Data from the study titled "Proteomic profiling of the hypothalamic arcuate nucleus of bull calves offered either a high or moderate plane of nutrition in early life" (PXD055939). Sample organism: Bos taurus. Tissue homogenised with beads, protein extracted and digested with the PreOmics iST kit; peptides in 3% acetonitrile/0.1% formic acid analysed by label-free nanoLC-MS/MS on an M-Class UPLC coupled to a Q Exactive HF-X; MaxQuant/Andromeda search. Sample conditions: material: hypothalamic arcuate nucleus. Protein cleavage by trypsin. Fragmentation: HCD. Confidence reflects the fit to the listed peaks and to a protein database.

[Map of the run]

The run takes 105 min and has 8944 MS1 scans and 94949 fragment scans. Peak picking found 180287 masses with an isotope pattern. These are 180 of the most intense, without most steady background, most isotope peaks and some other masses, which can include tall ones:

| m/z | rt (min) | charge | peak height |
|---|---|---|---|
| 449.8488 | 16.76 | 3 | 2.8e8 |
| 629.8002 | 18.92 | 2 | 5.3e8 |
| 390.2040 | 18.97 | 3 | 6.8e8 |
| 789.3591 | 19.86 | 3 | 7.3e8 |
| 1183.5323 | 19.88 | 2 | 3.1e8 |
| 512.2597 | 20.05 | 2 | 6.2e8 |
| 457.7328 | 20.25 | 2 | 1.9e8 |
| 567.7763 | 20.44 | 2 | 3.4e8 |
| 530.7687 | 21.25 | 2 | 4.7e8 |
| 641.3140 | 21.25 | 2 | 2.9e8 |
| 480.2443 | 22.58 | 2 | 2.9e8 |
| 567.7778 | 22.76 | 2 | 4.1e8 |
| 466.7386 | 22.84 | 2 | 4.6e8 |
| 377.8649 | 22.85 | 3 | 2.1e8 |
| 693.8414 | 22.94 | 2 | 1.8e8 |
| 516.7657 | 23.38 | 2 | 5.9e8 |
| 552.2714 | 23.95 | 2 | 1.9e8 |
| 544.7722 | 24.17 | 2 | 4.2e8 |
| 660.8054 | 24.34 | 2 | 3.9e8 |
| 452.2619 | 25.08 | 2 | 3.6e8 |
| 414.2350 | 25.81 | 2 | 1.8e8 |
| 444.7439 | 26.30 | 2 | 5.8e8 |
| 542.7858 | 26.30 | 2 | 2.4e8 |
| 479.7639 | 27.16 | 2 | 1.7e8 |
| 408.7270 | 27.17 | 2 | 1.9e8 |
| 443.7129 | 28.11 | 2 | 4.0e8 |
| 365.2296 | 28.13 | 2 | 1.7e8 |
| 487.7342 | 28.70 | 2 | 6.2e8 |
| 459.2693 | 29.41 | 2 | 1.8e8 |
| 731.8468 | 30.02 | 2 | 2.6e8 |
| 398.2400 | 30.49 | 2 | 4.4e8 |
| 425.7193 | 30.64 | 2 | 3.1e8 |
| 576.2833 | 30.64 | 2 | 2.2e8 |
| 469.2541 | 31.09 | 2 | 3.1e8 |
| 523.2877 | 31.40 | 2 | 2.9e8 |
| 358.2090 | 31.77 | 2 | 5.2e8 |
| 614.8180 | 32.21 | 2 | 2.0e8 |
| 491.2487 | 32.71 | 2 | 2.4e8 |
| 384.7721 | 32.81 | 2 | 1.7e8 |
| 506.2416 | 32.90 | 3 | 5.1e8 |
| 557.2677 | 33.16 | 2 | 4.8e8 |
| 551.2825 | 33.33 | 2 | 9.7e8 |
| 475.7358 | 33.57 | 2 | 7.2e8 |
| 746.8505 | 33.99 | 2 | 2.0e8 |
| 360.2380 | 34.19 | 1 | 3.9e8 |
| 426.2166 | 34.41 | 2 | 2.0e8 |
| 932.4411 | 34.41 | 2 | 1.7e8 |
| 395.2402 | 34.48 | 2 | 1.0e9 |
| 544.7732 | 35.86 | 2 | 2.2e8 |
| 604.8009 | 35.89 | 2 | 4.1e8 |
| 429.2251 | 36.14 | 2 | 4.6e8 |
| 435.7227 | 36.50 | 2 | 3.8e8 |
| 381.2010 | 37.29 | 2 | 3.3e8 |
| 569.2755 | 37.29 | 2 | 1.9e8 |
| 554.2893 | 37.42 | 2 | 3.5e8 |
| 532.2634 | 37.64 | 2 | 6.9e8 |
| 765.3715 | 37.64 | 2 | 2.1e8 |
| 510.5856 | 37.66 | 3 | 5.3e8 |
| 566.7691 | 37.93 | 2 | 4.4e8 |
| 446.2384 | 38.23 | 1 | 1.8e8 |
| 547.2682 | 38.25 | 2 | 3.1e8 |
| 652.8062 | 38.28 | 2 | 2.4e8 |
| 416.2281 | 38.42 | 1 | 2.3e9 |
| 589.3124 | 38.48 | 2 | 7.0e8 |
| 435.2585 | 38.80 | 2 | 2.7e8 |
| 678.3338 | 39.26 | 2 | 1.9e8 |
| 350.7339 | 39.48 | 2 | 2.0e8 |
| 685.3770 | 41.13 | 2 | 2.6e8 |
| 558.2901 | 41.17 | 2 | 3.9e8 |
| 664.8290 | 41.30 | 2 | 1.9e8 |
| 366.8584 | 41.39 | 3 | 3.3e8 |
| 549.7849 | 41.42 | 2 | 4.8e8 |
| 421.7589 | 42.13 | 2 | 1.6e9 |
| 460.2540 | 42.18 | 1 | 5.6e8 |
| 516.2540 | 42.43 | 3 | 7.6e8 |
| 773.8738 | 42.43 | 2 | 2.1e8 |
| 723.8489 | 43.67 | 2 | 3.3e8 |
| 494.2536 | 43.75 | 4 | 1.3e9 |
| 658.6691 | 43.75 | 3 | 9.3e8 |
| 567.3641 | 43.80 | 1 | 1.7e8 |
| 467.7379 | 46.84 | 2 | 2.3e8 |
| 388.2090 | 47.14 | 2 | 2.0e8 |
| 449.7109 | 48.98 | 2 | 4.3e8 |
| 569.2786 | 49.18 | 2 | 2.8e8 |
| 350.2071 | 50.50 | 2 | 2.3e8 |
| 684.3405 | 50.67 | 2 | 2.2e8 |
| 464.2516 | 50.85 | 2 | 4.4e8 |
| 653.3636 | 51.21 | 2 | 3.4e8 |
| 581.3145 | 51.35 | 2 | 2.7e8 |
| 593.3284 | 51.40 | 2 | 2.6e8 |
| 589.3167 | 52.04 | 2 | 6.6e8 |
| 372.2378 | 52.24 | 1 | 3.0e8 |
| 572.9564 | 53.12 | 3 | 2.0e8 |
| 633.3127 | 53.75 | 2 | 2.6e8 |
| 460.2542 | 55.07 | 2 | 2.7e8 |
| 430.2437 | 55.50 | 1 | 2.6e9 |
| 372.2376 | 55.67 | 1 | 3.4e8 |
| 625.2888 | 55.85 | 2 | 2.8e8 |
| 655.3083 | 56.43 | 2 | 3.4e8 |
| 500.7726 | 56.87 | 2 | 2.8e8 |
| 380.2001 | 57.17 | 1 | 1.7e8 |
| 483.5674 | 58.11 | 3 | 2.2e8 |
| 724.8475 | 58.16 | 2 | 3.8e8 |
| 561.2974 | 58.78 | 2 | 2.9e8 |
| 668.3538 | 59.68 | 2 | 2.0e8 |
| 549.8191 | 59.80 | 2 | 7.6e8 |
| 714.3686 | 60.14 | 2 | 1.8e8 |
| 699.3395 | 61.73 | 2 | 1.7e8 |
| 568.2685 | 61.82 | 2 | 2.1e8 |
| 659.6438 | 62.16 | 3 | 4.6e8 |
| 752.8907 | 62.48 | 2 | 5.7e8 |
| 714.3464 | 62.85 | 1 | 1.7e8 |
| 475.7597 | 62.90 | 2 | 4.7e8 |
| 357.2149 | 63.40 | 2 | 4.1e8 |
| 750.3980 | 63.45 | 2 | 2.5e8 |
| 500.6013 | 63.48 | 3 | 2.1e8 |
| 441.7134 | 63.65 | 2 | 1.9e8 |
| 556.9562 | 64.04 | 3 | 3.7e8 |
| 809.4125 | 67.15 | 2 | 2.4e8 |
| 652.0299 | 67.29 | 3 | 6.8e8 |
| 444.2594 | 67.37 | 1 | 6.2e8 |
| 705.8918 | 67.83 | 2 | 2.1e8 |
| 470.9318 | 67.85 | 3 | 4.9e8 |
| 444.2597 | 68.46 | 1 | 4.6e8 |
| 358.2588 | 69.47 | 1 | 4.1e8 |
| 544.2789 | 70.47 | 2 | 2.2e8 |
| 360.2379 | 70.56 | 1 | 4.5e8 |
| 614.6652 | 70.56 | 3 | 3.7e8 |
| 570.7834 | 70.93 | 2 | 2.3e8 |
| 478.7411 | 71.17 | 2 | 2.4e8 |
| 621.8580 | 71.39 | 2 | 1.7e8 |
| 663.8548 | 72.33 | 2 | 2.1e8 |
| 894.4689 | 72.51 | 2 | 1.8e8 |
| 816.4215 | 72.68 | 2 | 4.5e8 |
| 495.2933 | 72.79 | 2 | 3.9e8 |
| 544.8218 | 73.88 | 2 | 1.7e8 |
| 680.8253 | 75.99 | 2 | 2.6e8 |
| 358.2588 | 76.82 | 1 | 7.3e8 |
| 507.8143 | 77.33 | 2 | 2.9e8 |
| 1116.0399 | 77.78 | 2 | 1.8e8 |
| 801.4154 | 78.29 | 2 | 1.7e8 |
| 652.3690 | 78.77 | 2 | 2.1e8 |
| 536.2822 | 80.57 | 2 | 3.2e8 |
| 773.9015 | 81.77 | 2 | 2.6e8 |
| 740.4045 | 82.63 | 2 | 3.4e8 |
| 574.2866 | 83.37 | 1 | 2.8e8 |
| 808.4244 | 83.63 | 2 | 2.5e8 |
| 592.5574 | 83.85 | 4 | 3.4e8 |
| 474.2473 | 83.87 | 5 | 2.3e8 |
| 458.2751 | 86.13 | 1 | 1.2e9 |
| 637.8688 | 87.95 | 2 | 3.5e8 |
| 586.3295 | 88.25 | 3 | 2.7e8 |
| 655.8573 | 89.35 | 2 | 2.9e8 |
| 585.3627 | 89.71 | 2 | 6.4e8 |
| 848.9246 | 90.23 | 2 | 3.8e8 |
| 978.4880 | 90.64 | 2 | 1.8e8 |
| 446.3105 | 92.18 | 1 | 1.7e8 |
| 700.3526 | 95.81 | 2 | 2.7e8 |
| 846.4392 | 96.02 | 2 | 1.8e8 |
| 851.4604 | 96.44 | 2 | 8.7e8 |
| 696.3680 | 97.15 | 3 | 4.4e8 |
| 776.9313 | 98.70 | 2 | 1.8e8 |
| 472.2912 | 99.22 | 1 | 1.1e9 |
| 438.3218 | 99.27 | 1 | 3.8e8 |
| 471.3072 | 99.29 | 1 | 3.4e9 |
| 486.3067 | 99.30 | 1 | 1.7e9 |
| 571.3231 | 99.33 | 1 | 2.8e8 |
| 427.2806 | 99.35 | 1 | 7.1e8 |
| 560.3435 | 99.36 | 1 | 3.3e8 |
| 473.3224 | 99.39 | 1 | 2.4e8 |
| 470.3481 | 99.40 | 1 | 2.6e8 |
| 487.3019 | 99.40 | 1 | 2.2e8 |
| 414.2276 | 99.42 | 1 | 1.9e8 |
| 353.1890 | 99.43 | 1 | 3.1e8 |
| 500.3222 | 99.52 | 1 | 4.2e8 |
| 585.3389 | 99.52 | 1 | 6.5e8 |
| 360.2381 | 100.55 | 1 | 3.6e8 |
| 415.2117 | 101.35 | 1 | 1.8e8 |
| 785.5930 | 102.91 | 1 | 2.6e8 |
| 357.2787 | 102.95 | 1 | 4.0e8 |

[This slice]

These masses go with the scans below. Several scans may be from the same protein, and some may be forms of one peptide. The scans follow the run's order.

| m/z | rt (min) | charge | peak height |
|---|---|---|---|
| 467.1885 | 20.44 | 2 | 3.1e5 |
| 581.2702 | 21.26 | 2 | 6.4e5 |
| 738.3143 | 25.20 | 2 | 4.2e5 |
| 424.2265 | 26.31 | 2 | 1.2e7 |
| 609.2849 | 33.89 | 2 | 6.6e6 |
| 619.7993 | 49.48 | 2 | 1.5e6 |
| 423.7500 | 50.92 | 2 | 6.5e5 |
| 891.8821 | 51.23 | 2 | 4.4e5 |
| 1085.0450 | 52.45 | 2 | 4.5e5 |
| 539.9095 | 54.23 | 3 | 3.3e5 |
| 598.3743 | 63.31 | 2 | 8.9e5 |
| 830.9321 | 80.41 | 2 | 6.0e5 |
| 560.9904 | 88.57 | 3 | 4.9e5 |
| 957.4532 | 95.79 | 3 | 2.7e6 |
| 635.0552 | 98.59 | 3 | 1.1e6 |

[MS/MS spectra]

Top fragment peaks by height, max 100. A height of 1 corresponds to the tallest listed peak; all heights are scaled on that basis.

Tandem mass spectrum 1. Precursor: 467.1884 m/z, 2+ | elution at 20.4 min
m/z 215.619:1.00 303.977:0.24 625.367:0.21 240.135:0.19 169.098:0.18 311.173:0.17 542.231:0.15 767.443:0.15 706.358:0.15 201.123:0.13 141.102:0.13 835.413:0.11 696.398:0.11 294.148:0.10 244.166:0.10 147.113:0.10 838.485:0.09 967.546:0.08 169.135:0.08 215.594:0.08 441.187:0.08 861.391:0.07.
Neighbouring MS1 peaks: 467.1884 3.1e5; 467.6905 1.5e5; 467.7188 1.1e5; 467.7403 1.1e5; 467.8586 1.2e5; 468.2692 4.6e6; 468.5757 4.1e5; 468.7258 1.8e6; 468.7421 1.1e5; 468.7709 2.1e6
Labelled peaks: y1 +K 147.113; y2 +M[Oxidation] 294.148; y3 +M[Oxidation] 441.187; y4 +T 542.231
Best candidate: EDFTM[Oxidation]M[Oxidation]K
Conf.: 0.90
Protein: Glycogen [starch] synthase, muscle (GYS1, A7MB78)

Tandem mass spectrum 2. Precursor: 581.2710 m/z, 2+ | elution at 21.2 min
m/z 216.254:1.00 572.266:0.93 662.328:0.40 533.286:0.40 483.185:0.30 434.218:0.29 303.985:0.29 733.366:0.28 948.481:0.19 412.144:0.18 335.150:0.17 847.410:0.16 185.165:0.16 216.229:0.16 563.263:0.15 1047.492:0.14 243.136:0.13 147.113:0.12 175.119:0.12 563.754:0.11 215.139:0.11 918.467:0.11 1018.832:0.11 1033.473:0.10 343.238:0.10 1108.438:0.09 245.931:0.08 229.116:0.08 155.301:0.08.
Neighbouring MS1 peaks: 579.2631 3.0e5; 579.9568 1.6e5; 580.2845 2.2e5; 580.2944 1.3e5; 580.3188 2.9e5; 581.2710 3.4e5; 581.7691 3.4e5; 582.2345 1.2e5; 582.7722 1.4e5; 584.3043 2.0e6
Labelled peaks: y1 +R 175.119; y2 +C[Carbamidomethyl] 335.150; y3 +V 434.218; y4 +V 533.286; y5 +E 662.328; y6 +A 733.366; y7 +N 847.410; y9 +GE 1033.473; b4-NH3 412.144; b5-NH3 483.185; prec-H2O++ 572.266; internal EV 229.116
Best candidate: QGENAEVVC[Carbamidomethyl]R
Conf.: 0.99
Protein: Neural cell adhesion molecule 2 (NCAM2, A0A3Q1MA33)

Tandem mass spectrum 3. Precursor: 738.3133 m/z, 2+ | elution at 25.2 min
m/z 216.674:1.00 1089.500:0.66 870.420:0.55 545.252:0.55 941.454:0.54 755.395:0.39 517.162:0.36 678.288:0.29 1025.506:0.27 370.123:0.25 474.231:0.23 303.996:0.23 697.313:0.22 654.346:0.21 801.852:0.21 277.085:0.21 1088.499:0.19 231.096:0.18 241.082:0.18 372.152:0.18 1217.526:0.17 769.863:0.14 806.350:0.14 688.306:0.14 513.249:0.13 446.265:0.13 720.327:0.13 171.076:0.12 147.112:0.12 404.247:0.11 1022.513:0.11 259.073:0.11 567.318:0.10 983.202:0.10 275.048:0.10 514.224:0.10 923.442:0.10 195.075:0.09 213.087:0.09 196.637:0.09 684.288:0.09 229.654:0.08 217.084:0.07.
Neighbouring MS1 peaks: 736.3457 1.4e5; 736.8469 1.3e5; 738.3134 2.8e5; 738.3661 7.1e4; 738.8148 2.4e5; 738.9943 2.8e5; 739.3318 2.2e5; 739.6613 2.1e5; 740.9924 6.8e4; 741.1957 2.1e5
Labelled peaks: y1 +K 147.112; y4 +GTV 404.247; y5 +Y 567.318; y6 +S 654.346; y7 +T 755.395; y8 +D 870.420; y9 +A 941.454; y10 +M[Oxidation] 1088.499; y11 +E 1217.526; y9-H2O 923.442; b2-H2O 241.082; b3-H2O 370.123; b4-H2O 517.162; a2 231.096
Best candidate: EEEM[Oxidation]ADTSYGTVK
Conf.: 0.99
Protein: Sodium/bile acid cotransporter 4 (SLC10A4, A0JNQ1)

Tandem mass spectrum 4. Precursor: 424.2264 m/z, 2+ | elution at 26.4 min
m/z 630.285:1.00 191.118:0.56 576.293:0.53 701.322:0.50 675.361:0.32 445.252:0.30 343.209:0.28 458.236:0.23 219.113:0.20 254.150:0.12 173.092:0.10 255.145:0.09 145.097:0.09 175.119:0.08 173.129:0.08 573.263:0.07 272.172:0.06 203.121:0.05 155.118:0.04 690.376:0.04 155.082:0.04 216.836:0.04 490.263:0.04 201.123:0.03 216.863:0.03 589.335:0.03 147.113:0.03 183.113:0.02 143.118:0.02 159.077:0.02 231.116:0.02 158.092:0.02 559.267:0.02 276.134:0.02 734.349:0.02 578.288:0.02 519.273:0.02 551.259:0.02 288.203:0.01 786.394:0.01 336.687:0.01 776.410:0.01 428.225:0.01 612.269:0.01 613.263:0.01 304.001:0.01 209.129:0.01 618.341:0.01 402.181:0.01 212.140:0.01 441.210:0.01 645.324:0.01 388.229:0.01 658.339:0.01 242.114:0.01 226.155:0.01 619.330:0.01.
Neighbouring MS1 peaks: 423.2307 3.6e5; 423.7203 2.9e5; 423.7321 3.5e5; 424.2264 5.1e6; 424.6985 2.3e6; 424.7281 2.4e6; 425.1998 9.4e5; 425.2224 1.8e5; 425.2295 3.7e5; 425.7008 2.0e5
Labelled peaks: y1 +R 175.119; y3 +NV 388.229; y4 +G 445.252; y5 +M 576.293; y6 +V 675.361; y7 +T 776.410; b2 +AT 173.092; y1-NH3 158.092; y4-NH3 428.225; y5-NH3 559.267; y6-NH3 658.339; b2-H2O 155.082; b3-H2O 254.150; a2 145.097; internal VMGN 402.181
Best candidate: ATVMGNVR
Conf.: 0.99
Protein: Glycoprotein hormones alpha chain (CGA, P01217)

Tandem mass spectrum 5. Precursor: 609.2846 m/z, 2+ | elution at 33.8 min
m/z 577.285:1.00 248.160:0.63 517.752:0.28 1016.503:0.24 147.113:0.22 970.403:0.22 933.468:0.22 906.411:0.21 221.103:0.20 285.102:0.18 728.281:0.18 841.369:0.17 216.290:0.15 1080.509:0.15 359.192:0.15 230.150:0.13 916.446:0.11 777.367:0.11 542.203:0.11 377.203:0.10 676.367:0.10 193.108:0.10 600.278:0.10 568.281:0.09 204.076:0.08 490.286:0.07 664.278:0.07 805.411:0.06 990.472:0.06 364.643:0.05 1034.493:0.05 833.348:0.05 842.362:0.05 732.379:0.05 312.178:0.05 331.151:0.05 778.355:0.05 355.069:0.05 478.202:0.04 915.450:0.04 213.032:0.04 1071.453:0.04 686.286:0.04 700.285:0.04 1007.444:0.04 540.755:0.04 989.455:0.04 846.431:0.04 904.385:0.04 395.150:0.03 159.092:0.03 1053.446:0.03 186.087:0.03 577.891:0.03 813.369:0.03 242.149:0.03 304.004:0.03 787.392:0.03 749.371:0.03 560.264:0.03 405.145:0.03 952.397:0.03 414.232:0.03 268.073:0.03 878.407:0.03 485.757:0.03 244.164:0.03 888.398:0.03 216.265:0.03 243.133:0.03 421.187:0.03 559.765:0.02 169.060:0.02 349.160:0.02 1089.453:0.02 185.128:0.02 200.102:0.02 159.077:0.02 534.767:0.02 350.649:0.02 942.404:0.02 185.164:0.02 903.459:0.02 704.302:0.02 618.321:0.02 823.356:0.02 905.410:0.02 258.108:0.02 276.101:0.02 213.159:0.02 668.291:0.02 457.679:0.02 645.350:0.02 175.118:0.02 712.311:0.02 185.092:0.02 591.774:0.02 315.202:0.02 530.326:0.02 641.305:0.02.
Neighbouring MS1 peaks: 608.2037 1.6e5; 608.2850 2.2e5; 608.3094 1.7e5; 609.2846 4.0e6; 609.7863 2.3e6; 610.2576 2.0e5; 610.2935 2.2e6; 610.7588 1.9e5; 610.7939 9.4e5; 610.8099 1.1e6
Labelled peaks: y1 +K 147.113; y2 +T 248.160; y3 +E 377.203; y4 +L 490.286; y5 +W 676.367; y6 +E 805.411; y7 +Q 933.468; y8 +M[Oxidation] 1080.509; y8++ 540.755; b2 +HM[Oxidation] 285.102; b4 +QE 542.203; b5 +W 728.281; b5++ 364.643; b6 +L 841.369; b6++ 421.187; b7 +E 970.403; b8 +T 1071.453; y2-H2O 230.150; y3-H2O 359.192; y6-H2O 787.392; y7-H2O 915.450; y7-NH3 916.446; y8-CH4SO 1016.503; b2-CH4SO 221.103; b3-CH4SO 349.160; b3-H2O 395.150; b4-CH4SO 478.202; b6-CH4SO 777.367; b6-H2O 823.356; b7-CH4SO 906.411; b7-H2O 952.397; b8-H2O 1053.446; a5 700.285; a6 813.369; prec-CH4SO++ 577.285; prec-H2O++ 600.278; internal LE 243.133; internal QE 258.108; internal M[Oxidation]Q 276.101; internal M[Oxidation]QE 405.145; Imm-W 159.092
Best candidate: HM[Oxidation]QEWLETK
Conf.: 0.99
Protein: Acylphosphatase-1 (ACYP1, P41500)

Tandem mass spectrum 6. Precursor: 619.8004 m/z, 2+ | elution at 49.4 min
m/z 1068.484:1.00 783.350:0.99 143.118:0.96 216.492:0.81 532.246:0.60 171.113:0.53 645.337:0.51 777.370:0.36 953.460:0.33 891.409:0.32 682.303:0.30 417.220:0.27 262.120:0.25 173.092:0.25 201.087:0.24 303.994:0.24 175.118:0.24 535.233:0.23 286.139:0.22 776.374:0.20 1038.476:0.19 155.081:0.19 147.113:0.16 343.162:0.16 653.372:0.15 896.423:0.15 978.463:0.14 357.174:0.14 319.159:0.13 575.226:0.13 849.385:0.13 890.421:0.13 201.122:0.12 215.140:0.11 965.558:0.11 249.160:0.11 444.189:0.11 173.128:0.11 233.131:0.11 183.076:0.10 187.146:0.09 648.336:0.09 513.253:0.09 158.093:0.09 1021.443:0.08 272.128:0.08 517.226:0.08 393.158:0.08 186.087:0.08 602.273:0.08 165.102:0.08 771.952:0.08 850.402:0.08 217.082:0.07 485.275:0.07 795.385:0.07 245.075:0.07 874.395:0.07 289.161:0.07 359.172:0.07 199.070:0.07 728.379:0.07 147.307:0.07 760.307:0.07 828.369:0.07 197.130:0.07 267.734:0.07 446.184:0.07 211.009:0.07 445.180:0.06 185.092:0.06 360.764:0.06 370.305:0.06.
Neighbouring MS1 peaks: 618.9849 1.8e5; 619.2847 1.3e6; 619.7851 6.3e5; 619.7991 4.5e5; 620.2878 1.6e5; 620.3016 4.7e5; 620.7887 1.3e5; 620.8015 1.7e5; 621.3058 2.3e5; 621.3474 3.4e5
Labelled peaks: y1 +K 147.113; y3 +GD 319.159; y5 +SE 535.233; y6 +F 682.303; y7 +T 783.350; y8 +I 896.423; y9 +G 953.460; y10 +D 1068.484; b2 +AV 171.113; b3 +D 286.139; b4 +G 343.162; y5-H2O 517.226; a2 143.118
Best candidate: AVDGITFSEGDK
Conf.: 0.99
Protein: Neural cell adhesion molecule 2 (NCAM2, A0A3Q1MA33)

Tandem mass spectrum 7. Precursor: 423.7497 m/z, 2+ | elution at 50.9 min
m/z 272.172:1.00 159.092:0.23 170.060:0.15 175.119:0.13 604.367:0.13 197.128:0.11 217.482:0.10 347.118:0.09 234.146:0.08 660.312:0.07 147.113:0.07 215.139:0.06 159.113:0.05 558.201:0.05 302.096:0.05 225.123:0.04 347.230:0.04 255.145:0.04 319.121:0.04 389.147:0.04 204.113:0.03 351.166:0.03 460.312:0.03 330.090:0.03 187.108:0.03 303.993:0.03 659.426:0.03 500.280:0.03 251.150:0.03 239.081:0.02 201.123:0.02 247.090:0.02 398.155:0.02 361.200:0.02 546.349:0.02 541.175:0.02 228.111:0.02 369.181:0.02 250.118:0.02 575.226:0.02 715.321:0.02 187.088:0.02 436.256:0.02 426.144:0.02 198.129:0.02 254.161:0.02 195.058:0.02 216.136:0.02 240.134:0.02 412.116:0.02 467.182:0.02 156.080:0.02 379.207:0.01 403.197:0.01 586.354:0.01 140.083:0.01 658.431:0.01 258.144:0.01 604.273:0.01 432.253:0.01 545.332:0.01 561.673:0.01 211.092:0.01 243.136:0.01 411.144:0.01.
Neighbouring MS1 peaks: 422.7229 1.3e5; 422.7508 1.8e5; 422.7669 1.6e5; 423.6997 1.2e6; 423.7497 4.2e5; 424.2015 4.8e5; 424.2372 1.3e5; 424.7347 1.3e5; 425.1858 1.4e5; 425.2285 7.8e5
Labelled peaks: y1 +K 147.113; y2 +S 234.146; y3 +L 347.230; y4 +L 460.312; y6 +GS 604.367; b2 +EL 243.136; b5 +GSL 500.280; y2-H2O 216.136; y6-H2O 586.354; b2-H2O 225.123; b4-H2O 369.181; a2 215.139
Best candidate: ELGSLLSK
Conf.: 0.98
Protein: Integrin beta-6 (ITGB6, Q8SQB8)

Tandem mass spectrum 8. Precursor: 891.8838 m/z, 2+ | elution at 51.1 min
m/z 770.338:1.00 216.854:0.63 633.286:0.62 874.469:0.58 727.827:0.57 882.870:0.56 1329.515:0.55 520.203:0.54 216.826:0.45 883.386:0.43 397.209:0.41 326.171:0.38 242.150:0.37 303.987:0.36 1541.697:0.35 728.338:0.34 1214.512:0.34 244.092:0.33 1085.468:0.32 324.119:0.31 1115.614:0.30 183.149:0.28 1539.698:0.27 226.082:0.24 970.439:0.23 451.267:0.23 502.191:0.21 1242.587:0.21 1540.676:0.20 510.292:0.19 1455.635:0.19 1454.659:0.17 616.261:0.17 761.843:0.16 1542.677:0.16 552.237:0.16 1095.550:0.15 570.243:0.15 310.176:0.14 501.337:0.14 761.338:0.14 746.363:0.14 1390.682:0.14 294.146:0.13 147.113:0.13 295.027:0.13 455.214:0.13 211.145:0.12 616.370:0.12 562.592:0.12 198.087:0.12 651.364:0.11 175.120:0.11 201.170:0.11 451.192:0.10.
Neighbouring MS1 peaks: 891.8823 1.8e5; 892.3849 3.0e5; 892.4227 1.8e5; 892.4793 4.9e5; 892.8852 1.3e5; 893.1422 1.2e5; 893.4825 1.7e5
Labelled peaks: y1 +K 147.113; y2 +Y 310.176; y3 +S 397.209; y4 +I 510.292; y8 970.439; y9 +D 1085.468; y10 +E 1214.512; y11 +D 1329.515; y13++ +PL 770.338; b2 +QD 244.092; y13-H2O++ 761.338; b2-H2O 226.082; b3-NH3 324.119; b5-NH3 552.237; prec-H2O++ 882.870; internal DPL 326.171; internal PLDE 455.214; internal PLDED 570.243; y13-H2O++ M+1 761.843
Best candidate: QDPLDEDEDTDISYK
Conf.: 0.99
Protein: Sodium/bile acid cotransporter 4 (SLC10A4, A0JNQ1)
Probably mixed in: LQSPDM[Oxidation]GGNESSIYLR (2+), giving y1 175.120; b2 242.150; y3 451.267; y10 1095.550; y11 1242.587; y13 1454.659; y14 1541.697

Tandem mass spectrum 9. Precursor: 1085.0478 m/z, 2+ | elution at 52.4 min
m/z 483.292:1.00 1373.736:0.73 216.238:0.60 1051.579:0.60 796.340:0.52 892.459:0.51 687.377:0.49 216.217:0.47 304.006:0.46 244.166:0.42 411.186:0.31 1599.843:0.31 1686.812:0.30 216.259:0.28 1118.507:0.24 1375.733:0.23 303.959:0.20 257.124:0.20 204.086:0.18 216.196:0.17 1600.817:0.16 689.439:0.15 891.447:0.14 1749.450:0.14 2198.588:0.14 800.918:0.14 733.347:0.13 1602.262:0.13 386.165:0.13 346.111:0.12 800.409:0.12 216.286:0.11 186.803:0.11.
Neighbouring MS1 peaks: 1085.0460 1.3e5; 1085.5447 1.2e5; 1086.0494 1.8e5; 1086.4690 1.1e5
Labelled peaks: y2 +PK 244.166; y5 +PAA 483.292; y11 1051.579; y14 +PPQ 1373.736; y14++ 687.377; y16 +PE 1599.843; y16++ 800.409; y18++ +PS 892.459; b3 +AGQ 257.124; b4 +E 386.165; b8 796.340; b11 +PPQ 1118.507; b17 1686.812; internal EPSP 411.186; y16++ M+1 800.918
Best candidate: AGQEPSPEPPQPGTDVVPAAPK
Conf.: 0.90
Protein: FLYWCH family member 2 (FLYWCH2, E1BBK3)

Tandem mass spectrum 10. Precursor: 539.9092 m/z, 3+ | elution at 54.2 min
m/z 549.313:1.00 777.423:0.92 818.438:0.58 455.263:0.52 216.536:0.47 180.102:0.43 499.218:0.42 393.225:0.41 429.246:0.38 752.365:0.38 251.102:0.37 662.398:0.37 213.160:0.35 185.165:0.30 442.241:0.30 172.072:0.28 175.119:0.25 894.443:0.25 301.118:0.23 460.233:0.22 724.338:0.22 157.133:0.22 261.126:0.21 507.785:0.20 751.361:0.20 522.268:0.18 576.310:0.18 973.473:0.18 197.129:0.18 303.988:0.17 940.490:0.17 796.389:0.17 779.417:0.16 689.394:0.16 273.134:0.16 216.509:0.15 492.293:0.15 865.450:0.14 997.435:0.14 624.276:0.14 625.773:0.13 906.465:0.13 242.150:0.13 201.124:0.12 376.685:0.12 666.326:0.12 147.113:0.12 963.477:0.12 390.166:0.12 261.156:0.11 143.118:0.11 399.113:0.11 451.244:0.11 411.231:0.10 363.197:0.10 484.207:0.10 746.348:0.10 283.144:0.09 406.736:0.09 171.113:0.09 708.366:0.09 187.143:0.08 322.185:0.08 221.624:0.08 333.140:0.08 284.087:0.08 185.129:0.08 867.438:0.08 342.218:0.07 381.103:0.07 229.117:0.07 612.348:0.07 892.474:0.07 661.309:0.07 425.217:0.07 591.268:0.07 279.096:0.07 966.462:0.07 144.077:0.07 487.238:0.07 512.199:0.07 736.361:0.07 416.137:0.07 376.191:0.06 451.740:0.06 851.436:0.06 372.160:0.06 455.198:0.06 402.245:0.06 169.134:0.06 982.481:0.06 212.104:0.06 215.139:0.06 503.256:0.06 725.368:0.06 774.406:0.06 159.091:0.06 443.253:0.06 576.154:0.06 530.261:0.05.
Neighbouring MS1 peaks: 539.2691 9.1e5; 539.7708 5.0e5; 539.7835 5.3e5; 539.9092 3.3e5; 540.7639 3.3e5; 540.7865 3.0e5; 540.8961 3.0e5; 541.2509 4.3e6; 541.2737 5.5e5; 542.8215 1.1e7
Labelled peaks: y1 +R 175.119; y4 +PGM 460.233; y5 +M 591.268; y9 997.435; y9++ 499.218; b2 +DY 279.096; y12-H2O++ 661.309; a2 251.102
Best candidate: DYQTLPDGHMPGMR
Conf.: 0.90
Protein: Actin binding LIM protein 1 (ABLIM1, A0A3Q1MQ81)
Probably mixed in: NGEDLGVAFR (2+), giving b2 172.072; y2 322.185; y3 393.225; b4 416.137; y4 492.293; y5 549.313; y6 662.398; y7 777.423; y8 906.465

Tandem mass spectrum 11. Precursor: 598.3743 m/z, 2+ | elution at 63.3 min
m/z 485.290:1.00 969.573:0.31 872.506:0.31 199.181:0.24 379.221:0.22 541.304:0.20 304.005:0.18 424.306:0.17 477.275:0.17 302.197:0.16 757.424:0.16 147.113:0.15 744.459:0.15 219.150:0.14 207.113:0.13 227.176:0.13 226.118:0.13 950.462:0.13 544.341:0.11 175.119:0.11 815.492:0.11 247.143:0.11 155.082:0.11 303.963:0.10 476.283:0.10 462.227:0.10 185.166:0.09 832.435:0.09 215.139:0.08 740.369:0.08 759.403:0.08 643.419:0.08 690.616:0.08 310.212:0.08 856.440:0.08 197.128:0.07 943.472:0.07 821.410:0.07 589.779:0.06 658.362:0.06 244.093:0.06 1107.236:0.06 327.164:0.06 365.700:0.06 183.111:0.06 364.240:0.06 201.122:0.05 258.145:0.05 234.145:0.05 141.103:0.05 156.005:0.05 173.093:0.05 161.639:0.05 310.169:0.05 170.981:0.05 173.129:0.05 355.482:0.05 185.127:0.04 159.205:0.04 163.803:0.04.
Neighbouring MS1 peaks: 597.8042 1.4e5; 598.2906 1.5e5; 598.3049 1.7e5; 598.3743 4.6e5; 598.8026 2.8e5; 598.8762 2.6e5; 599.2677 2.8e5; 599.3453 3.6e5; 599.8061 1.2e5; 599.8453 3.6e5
Labelled peaks: y1 +K 147.113; y5 544.341; y6 +V 643.419; y7 +T 744.459; y8 +A 815.492; y9 +G 872.506; y10 +P 969.573; y10++ 485.290; b2 +LI 227.176; y2-NH3 258.145; y10-H2O++ 476.283; a2 199.181; internal PGA 226.118; internal PGAT 327.164
Best candidate: LIPGATVGVLQK
Conf.: 0.99
Protein: Integrin beta-6 (ITGB6, Q8SQB8)

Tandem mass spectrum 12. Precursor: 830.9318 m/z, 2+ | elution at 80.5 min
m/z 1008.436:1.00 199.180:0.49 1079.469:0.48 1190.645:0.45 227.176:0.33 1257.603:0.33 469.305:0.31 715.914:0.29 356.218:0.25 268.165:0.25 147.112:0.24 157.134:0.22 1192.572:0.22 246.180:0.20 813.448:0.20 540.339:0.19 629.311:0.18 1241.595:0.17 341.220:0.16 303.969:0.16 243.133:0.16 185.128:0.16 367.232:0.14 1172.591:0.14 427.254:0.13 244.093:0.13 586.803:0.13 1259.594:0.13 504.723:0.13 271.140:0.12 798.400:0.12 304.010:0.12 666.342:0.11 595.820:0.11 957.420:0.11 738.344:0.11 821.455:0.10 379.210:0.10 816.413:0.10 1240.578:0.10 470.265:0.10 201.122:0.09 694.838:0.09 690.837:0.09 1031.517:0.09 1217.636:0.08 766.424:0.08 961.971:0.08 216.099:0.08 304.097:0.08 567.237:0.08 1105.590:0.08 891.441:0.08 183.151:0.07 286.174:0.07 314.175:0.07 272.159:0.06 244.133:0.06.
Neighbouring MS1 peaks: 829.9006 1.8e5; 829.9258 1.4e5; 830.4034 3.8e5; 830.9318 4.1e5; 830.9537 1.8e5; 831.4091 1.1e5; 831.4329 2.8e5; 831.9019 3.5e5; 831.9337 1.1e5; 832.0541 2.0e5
Labelled peaks: y3 +FGR 379.210; y9 1008.436; y9++ 504.723; y10 +A 1079.469; y11 +I 1192.572; b2 +II 227.176; b4 +LE 469.305; a2 199.180; internal ILE 356.218; internal LEIA 427.254
Best candidate: IILEIAPTSDNDFGR
Conf.: 0.90
Protein: Neural cell adhesion molecule 2 (NCAM2, A0A3Q1MA33)

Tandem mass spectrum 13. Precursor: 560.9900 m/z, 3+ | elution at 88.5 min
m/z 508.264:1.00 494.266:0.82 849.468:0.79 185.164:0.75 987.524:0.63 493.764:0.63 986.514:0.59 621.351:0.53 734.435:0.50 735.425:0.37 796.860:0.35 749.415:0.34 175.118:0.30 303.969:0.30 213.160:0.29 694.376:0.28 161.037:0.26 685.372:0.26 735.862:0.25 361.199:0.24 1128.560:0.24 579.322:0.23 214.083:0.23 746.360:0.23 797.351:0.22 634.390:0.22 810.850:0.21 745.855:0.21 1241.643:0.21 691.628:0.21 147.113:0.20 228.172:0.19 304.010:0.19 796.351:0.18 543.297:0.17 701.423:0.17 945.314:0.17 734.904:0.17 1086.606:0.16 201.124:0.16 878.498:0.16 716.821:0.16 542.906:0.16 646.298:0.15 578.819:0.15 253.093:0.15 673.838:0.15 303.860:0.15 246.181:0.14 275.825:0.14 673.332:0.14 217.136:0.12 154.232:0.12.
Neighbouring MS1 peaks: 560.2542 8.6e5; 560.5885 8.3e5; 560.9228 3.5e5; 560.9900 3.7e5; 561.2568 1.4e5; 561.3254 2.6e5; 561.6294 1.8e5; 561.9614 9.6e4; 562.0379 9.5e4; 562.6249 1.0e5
Labelled peaks: y1 +K 147.113; y2 +V 246.181; y5 +FQI 634.390; y6 +D 749.415; y9 +DYT 1128.560; y10 +L 1241.643; y11++ +K 685.372; y12++ +V 734.904; b2 +VI 213.160; y2-H2O 228.172; a2 185.164
Best candidate: VIVKLDYTDFQIVK
Conf.: 0.99
Protein: Acylphosphatase-1 (ACYP1, P41500)

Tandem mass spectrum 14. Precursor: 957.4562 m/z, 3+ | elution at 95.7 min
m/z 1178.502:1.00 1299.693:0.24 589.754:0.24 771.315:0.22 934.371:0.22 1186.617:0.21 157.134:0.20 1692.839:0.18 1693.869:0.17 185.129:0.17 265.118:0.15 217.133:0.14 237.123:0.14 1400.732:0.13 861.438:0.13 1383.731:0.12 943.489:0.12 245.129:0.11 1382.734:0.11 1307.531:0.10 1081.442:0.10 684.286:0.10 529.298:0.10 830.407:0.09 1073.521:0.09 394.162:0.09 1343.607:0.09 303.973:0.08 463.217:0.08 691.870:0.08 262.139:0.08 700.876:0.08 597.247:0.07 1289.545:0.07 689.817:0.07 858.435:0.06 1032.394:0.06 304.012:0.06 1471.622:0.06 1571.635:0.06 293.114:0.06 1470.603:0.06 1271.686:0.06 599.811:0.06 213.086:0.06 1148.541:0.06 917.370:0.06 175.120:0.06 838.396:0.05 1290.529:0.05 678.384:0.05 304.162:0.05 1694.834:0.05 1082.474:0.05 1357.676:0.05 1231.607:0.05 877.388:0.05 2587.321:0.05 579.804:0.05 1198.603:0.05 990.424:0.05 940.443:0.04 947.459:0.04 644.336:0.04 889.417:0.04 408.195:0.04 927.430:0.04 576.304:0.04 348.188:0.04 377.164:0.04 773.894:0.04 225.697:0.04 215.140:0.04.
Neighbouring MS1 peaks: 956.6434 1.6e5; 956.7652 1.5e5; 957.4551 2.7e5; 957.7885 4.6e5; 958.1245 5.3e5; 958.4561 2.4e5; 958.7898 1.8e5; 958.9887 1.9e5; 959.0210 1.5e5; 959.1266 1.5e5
Labelled peaks: y2 +DK 262.139; y3 +D 377.164; y5 +GY 597.247; y6 +S 684.286; y7 +S 771.315; y8 +Y 934.371; y9 +F 1081.442; y10 +P 1178.502; y10++ 589.754; y11 +E 1307.531; y12 +Y 1470.603; y13 +T 1571.635; y22++ 1343.607; b2 +AI 185.129; b3 +Y 348.188; b4 +D 463.217; b5 +I 576.304; b7 +ER 861.438; b9 +PD 1073.521; b10 +L 1186.617; b11 +I 1299.693; b12 +T 1400.732; b12++ 700.876; b14 +YE 1692.839; y8-NH3 917.370; y11-H2O 1289.545; y11-NH3 1290.529; b12-H2O 1382.734; b12-NH3 1383.731; b12-H2O++ 691.870; b13-NH3++ 773.894; a2 157.134; a11 1271.686; internal PD 213.086; internal IT 215.140; internal PF-CO 217.133; internal TY-CO 237.123; internal PF 245.129; internal TY 265.118; internal YE 293.114; internal TYE 394.162
Best candidate: AIYDIERPDLITYEPFYSSGYDDK
Conf.: 0.99
Protein: Actin binding LIM protein 1 (ABLIM1, A0A3Q1MQ81)

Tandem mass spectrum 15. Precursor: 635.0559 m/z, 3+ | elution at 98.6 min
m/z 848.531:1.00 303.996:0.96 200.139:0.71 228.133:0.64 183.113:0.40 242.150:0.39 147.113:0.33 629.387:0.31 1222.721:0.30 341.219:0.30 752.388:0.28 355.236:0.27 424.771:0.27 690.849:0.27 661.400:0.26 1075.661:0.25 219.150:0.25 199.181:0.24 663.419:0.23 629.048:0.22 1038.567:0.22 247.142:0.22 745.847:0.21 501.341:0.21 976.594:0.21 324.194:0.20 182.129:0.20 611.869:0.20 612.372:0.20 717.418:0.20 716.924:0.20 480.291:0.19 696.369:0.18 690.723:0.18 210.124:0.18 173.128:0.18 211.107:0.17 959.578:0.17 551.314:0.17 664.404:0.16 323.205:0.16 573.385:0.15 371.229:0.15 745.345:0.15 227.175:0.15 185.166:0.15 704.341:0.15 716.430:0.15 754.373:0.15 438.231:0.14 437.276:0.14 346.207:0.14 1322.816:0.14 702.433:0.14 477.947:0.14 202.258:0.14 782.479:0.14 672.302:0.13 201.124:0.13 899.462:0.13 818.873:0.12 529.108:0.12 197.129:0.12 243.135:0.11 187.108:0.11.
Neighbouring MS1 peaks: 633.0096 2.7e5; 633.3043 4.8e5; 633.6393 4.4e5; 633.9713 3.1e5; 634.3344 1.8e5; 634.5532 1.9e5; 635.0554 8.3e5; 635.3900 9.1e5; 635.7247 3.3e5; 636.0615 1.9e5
Labelled peaks: y1 +K 147.113; y4 +IQL 501.341; y7 +PHI 848.531; y7++ 424.771; y8 +Q 976.594; y9 +V 1075.661; y10 +F 1222.721; y10++ 611.869; y11++ +V 661.400; b2 +QV 228.133; b3 +L 341.219; y3-NH3 371.229; y8-NH3 959.578; y8-NH3++ 480.291; y12-NH3++ 716.924; b2-H2O 210.124; b2-NH3 211.107; b3-H2O 323.205; b3-NH3 324.194; b4-NH3 437.276; b6-H2O 663.419; b6-NH3 664.404; a2 200.139; prec-H2O+++ 629.048; prec-NH3+++ 629.387; internal LL-CO 199.181; internal VF-CO 219.150; internal LL 227.175; internal LQ 242.150; internal VF 247.142; internal LLQ 355.236; internal PHIIQL 702.433; y10++ M+1 612.372
Best candidate: QVLLQVFVQPHIIQLK
Conf.: 0.99
Protein: Neural cell adhesion molecule 2 (NCAM2, A0A3Q1MA33)

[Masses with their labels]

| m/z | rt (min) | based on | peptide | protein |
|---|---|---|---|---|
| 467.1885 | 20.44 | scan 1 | EDFTM[Oxidation]M[Oxidation]K | GYS1 |
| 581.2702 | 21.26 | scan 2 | QGENAEVVC[Carbamidomethyl]R | NCAM2 |
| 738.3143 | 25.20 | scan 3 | EEEM[Oxidation]ADTSYGTVK | SLC10A4 |
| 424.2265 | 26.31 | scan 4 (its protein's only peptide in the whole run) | ATVMGNVR | CGA (rests on one peptide) |
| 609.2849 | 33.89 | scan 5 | HM[Oxidation]QEWLETK | ACYP1 |
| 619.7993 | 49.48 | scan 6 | AVDGITFSEGDK | NCAM2 |
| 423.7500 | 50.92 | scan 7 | ELGSLLSK | ITGB6 |
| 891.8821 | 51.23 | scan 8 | QDPLDEDEDTDISYK | SLC10A4 |
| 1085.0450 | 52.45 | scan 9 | AGQEPSPEPPQPGTDVVPAAPK | FLYWCH2 |
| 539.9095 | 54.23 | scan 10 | DYQTLPDGHMPGMR | ABLIM1 |
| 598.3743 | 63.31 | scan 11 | LIPGATVGVLQK | ITGB6 |
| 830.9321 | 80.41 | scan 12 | IILEIAPTSDNDFGR | NCAM2 |
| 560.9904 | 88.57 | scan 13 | VIVKLDYTDFQIVK | ACYP1 |
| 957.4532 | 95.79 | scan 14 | AIYDIERPDLITYEPFYSSGYDDK | ABLIM1 |
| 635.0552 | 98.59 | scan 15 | QVLLQVFVQPHIIQLK | NCAM2 |

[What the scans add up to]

- Scans 2, 6, 12 and 15: 4 peptides of Neural cell adhesion molecule 2 (NCAM2, A0A3Q1MA33). These scans cover residues 128-137, 293-308, 337-348 and 458-472 of its 837 residues.
- Scans 3 and 8: 2 peptides of Sodium/bile acid cotransporter 4 (SLC10A4, A0JNQ1). These scans cover residues 404-418 and 422-434 of its 448 residues.
- Scans 5 and 13: 2 peptides of Acylphosphatase-1 (ACYP1, P41500). These scans cover residues 63-71 and 88-101 of its 101 residues.
- Scans 7 and 11: 2 peptides of Integrin beta-6 (ITGB6, Q8SQB8). These scans cover residues 154-161 and 344-355 of its 788 residues.
- Scans 10 and 14: 2 peptides of Actin binding LIM protein 1 (ABLIM1, A0A3Q1MQ81). These scans cover residues 410-433 and 744-757 of its 835 residues.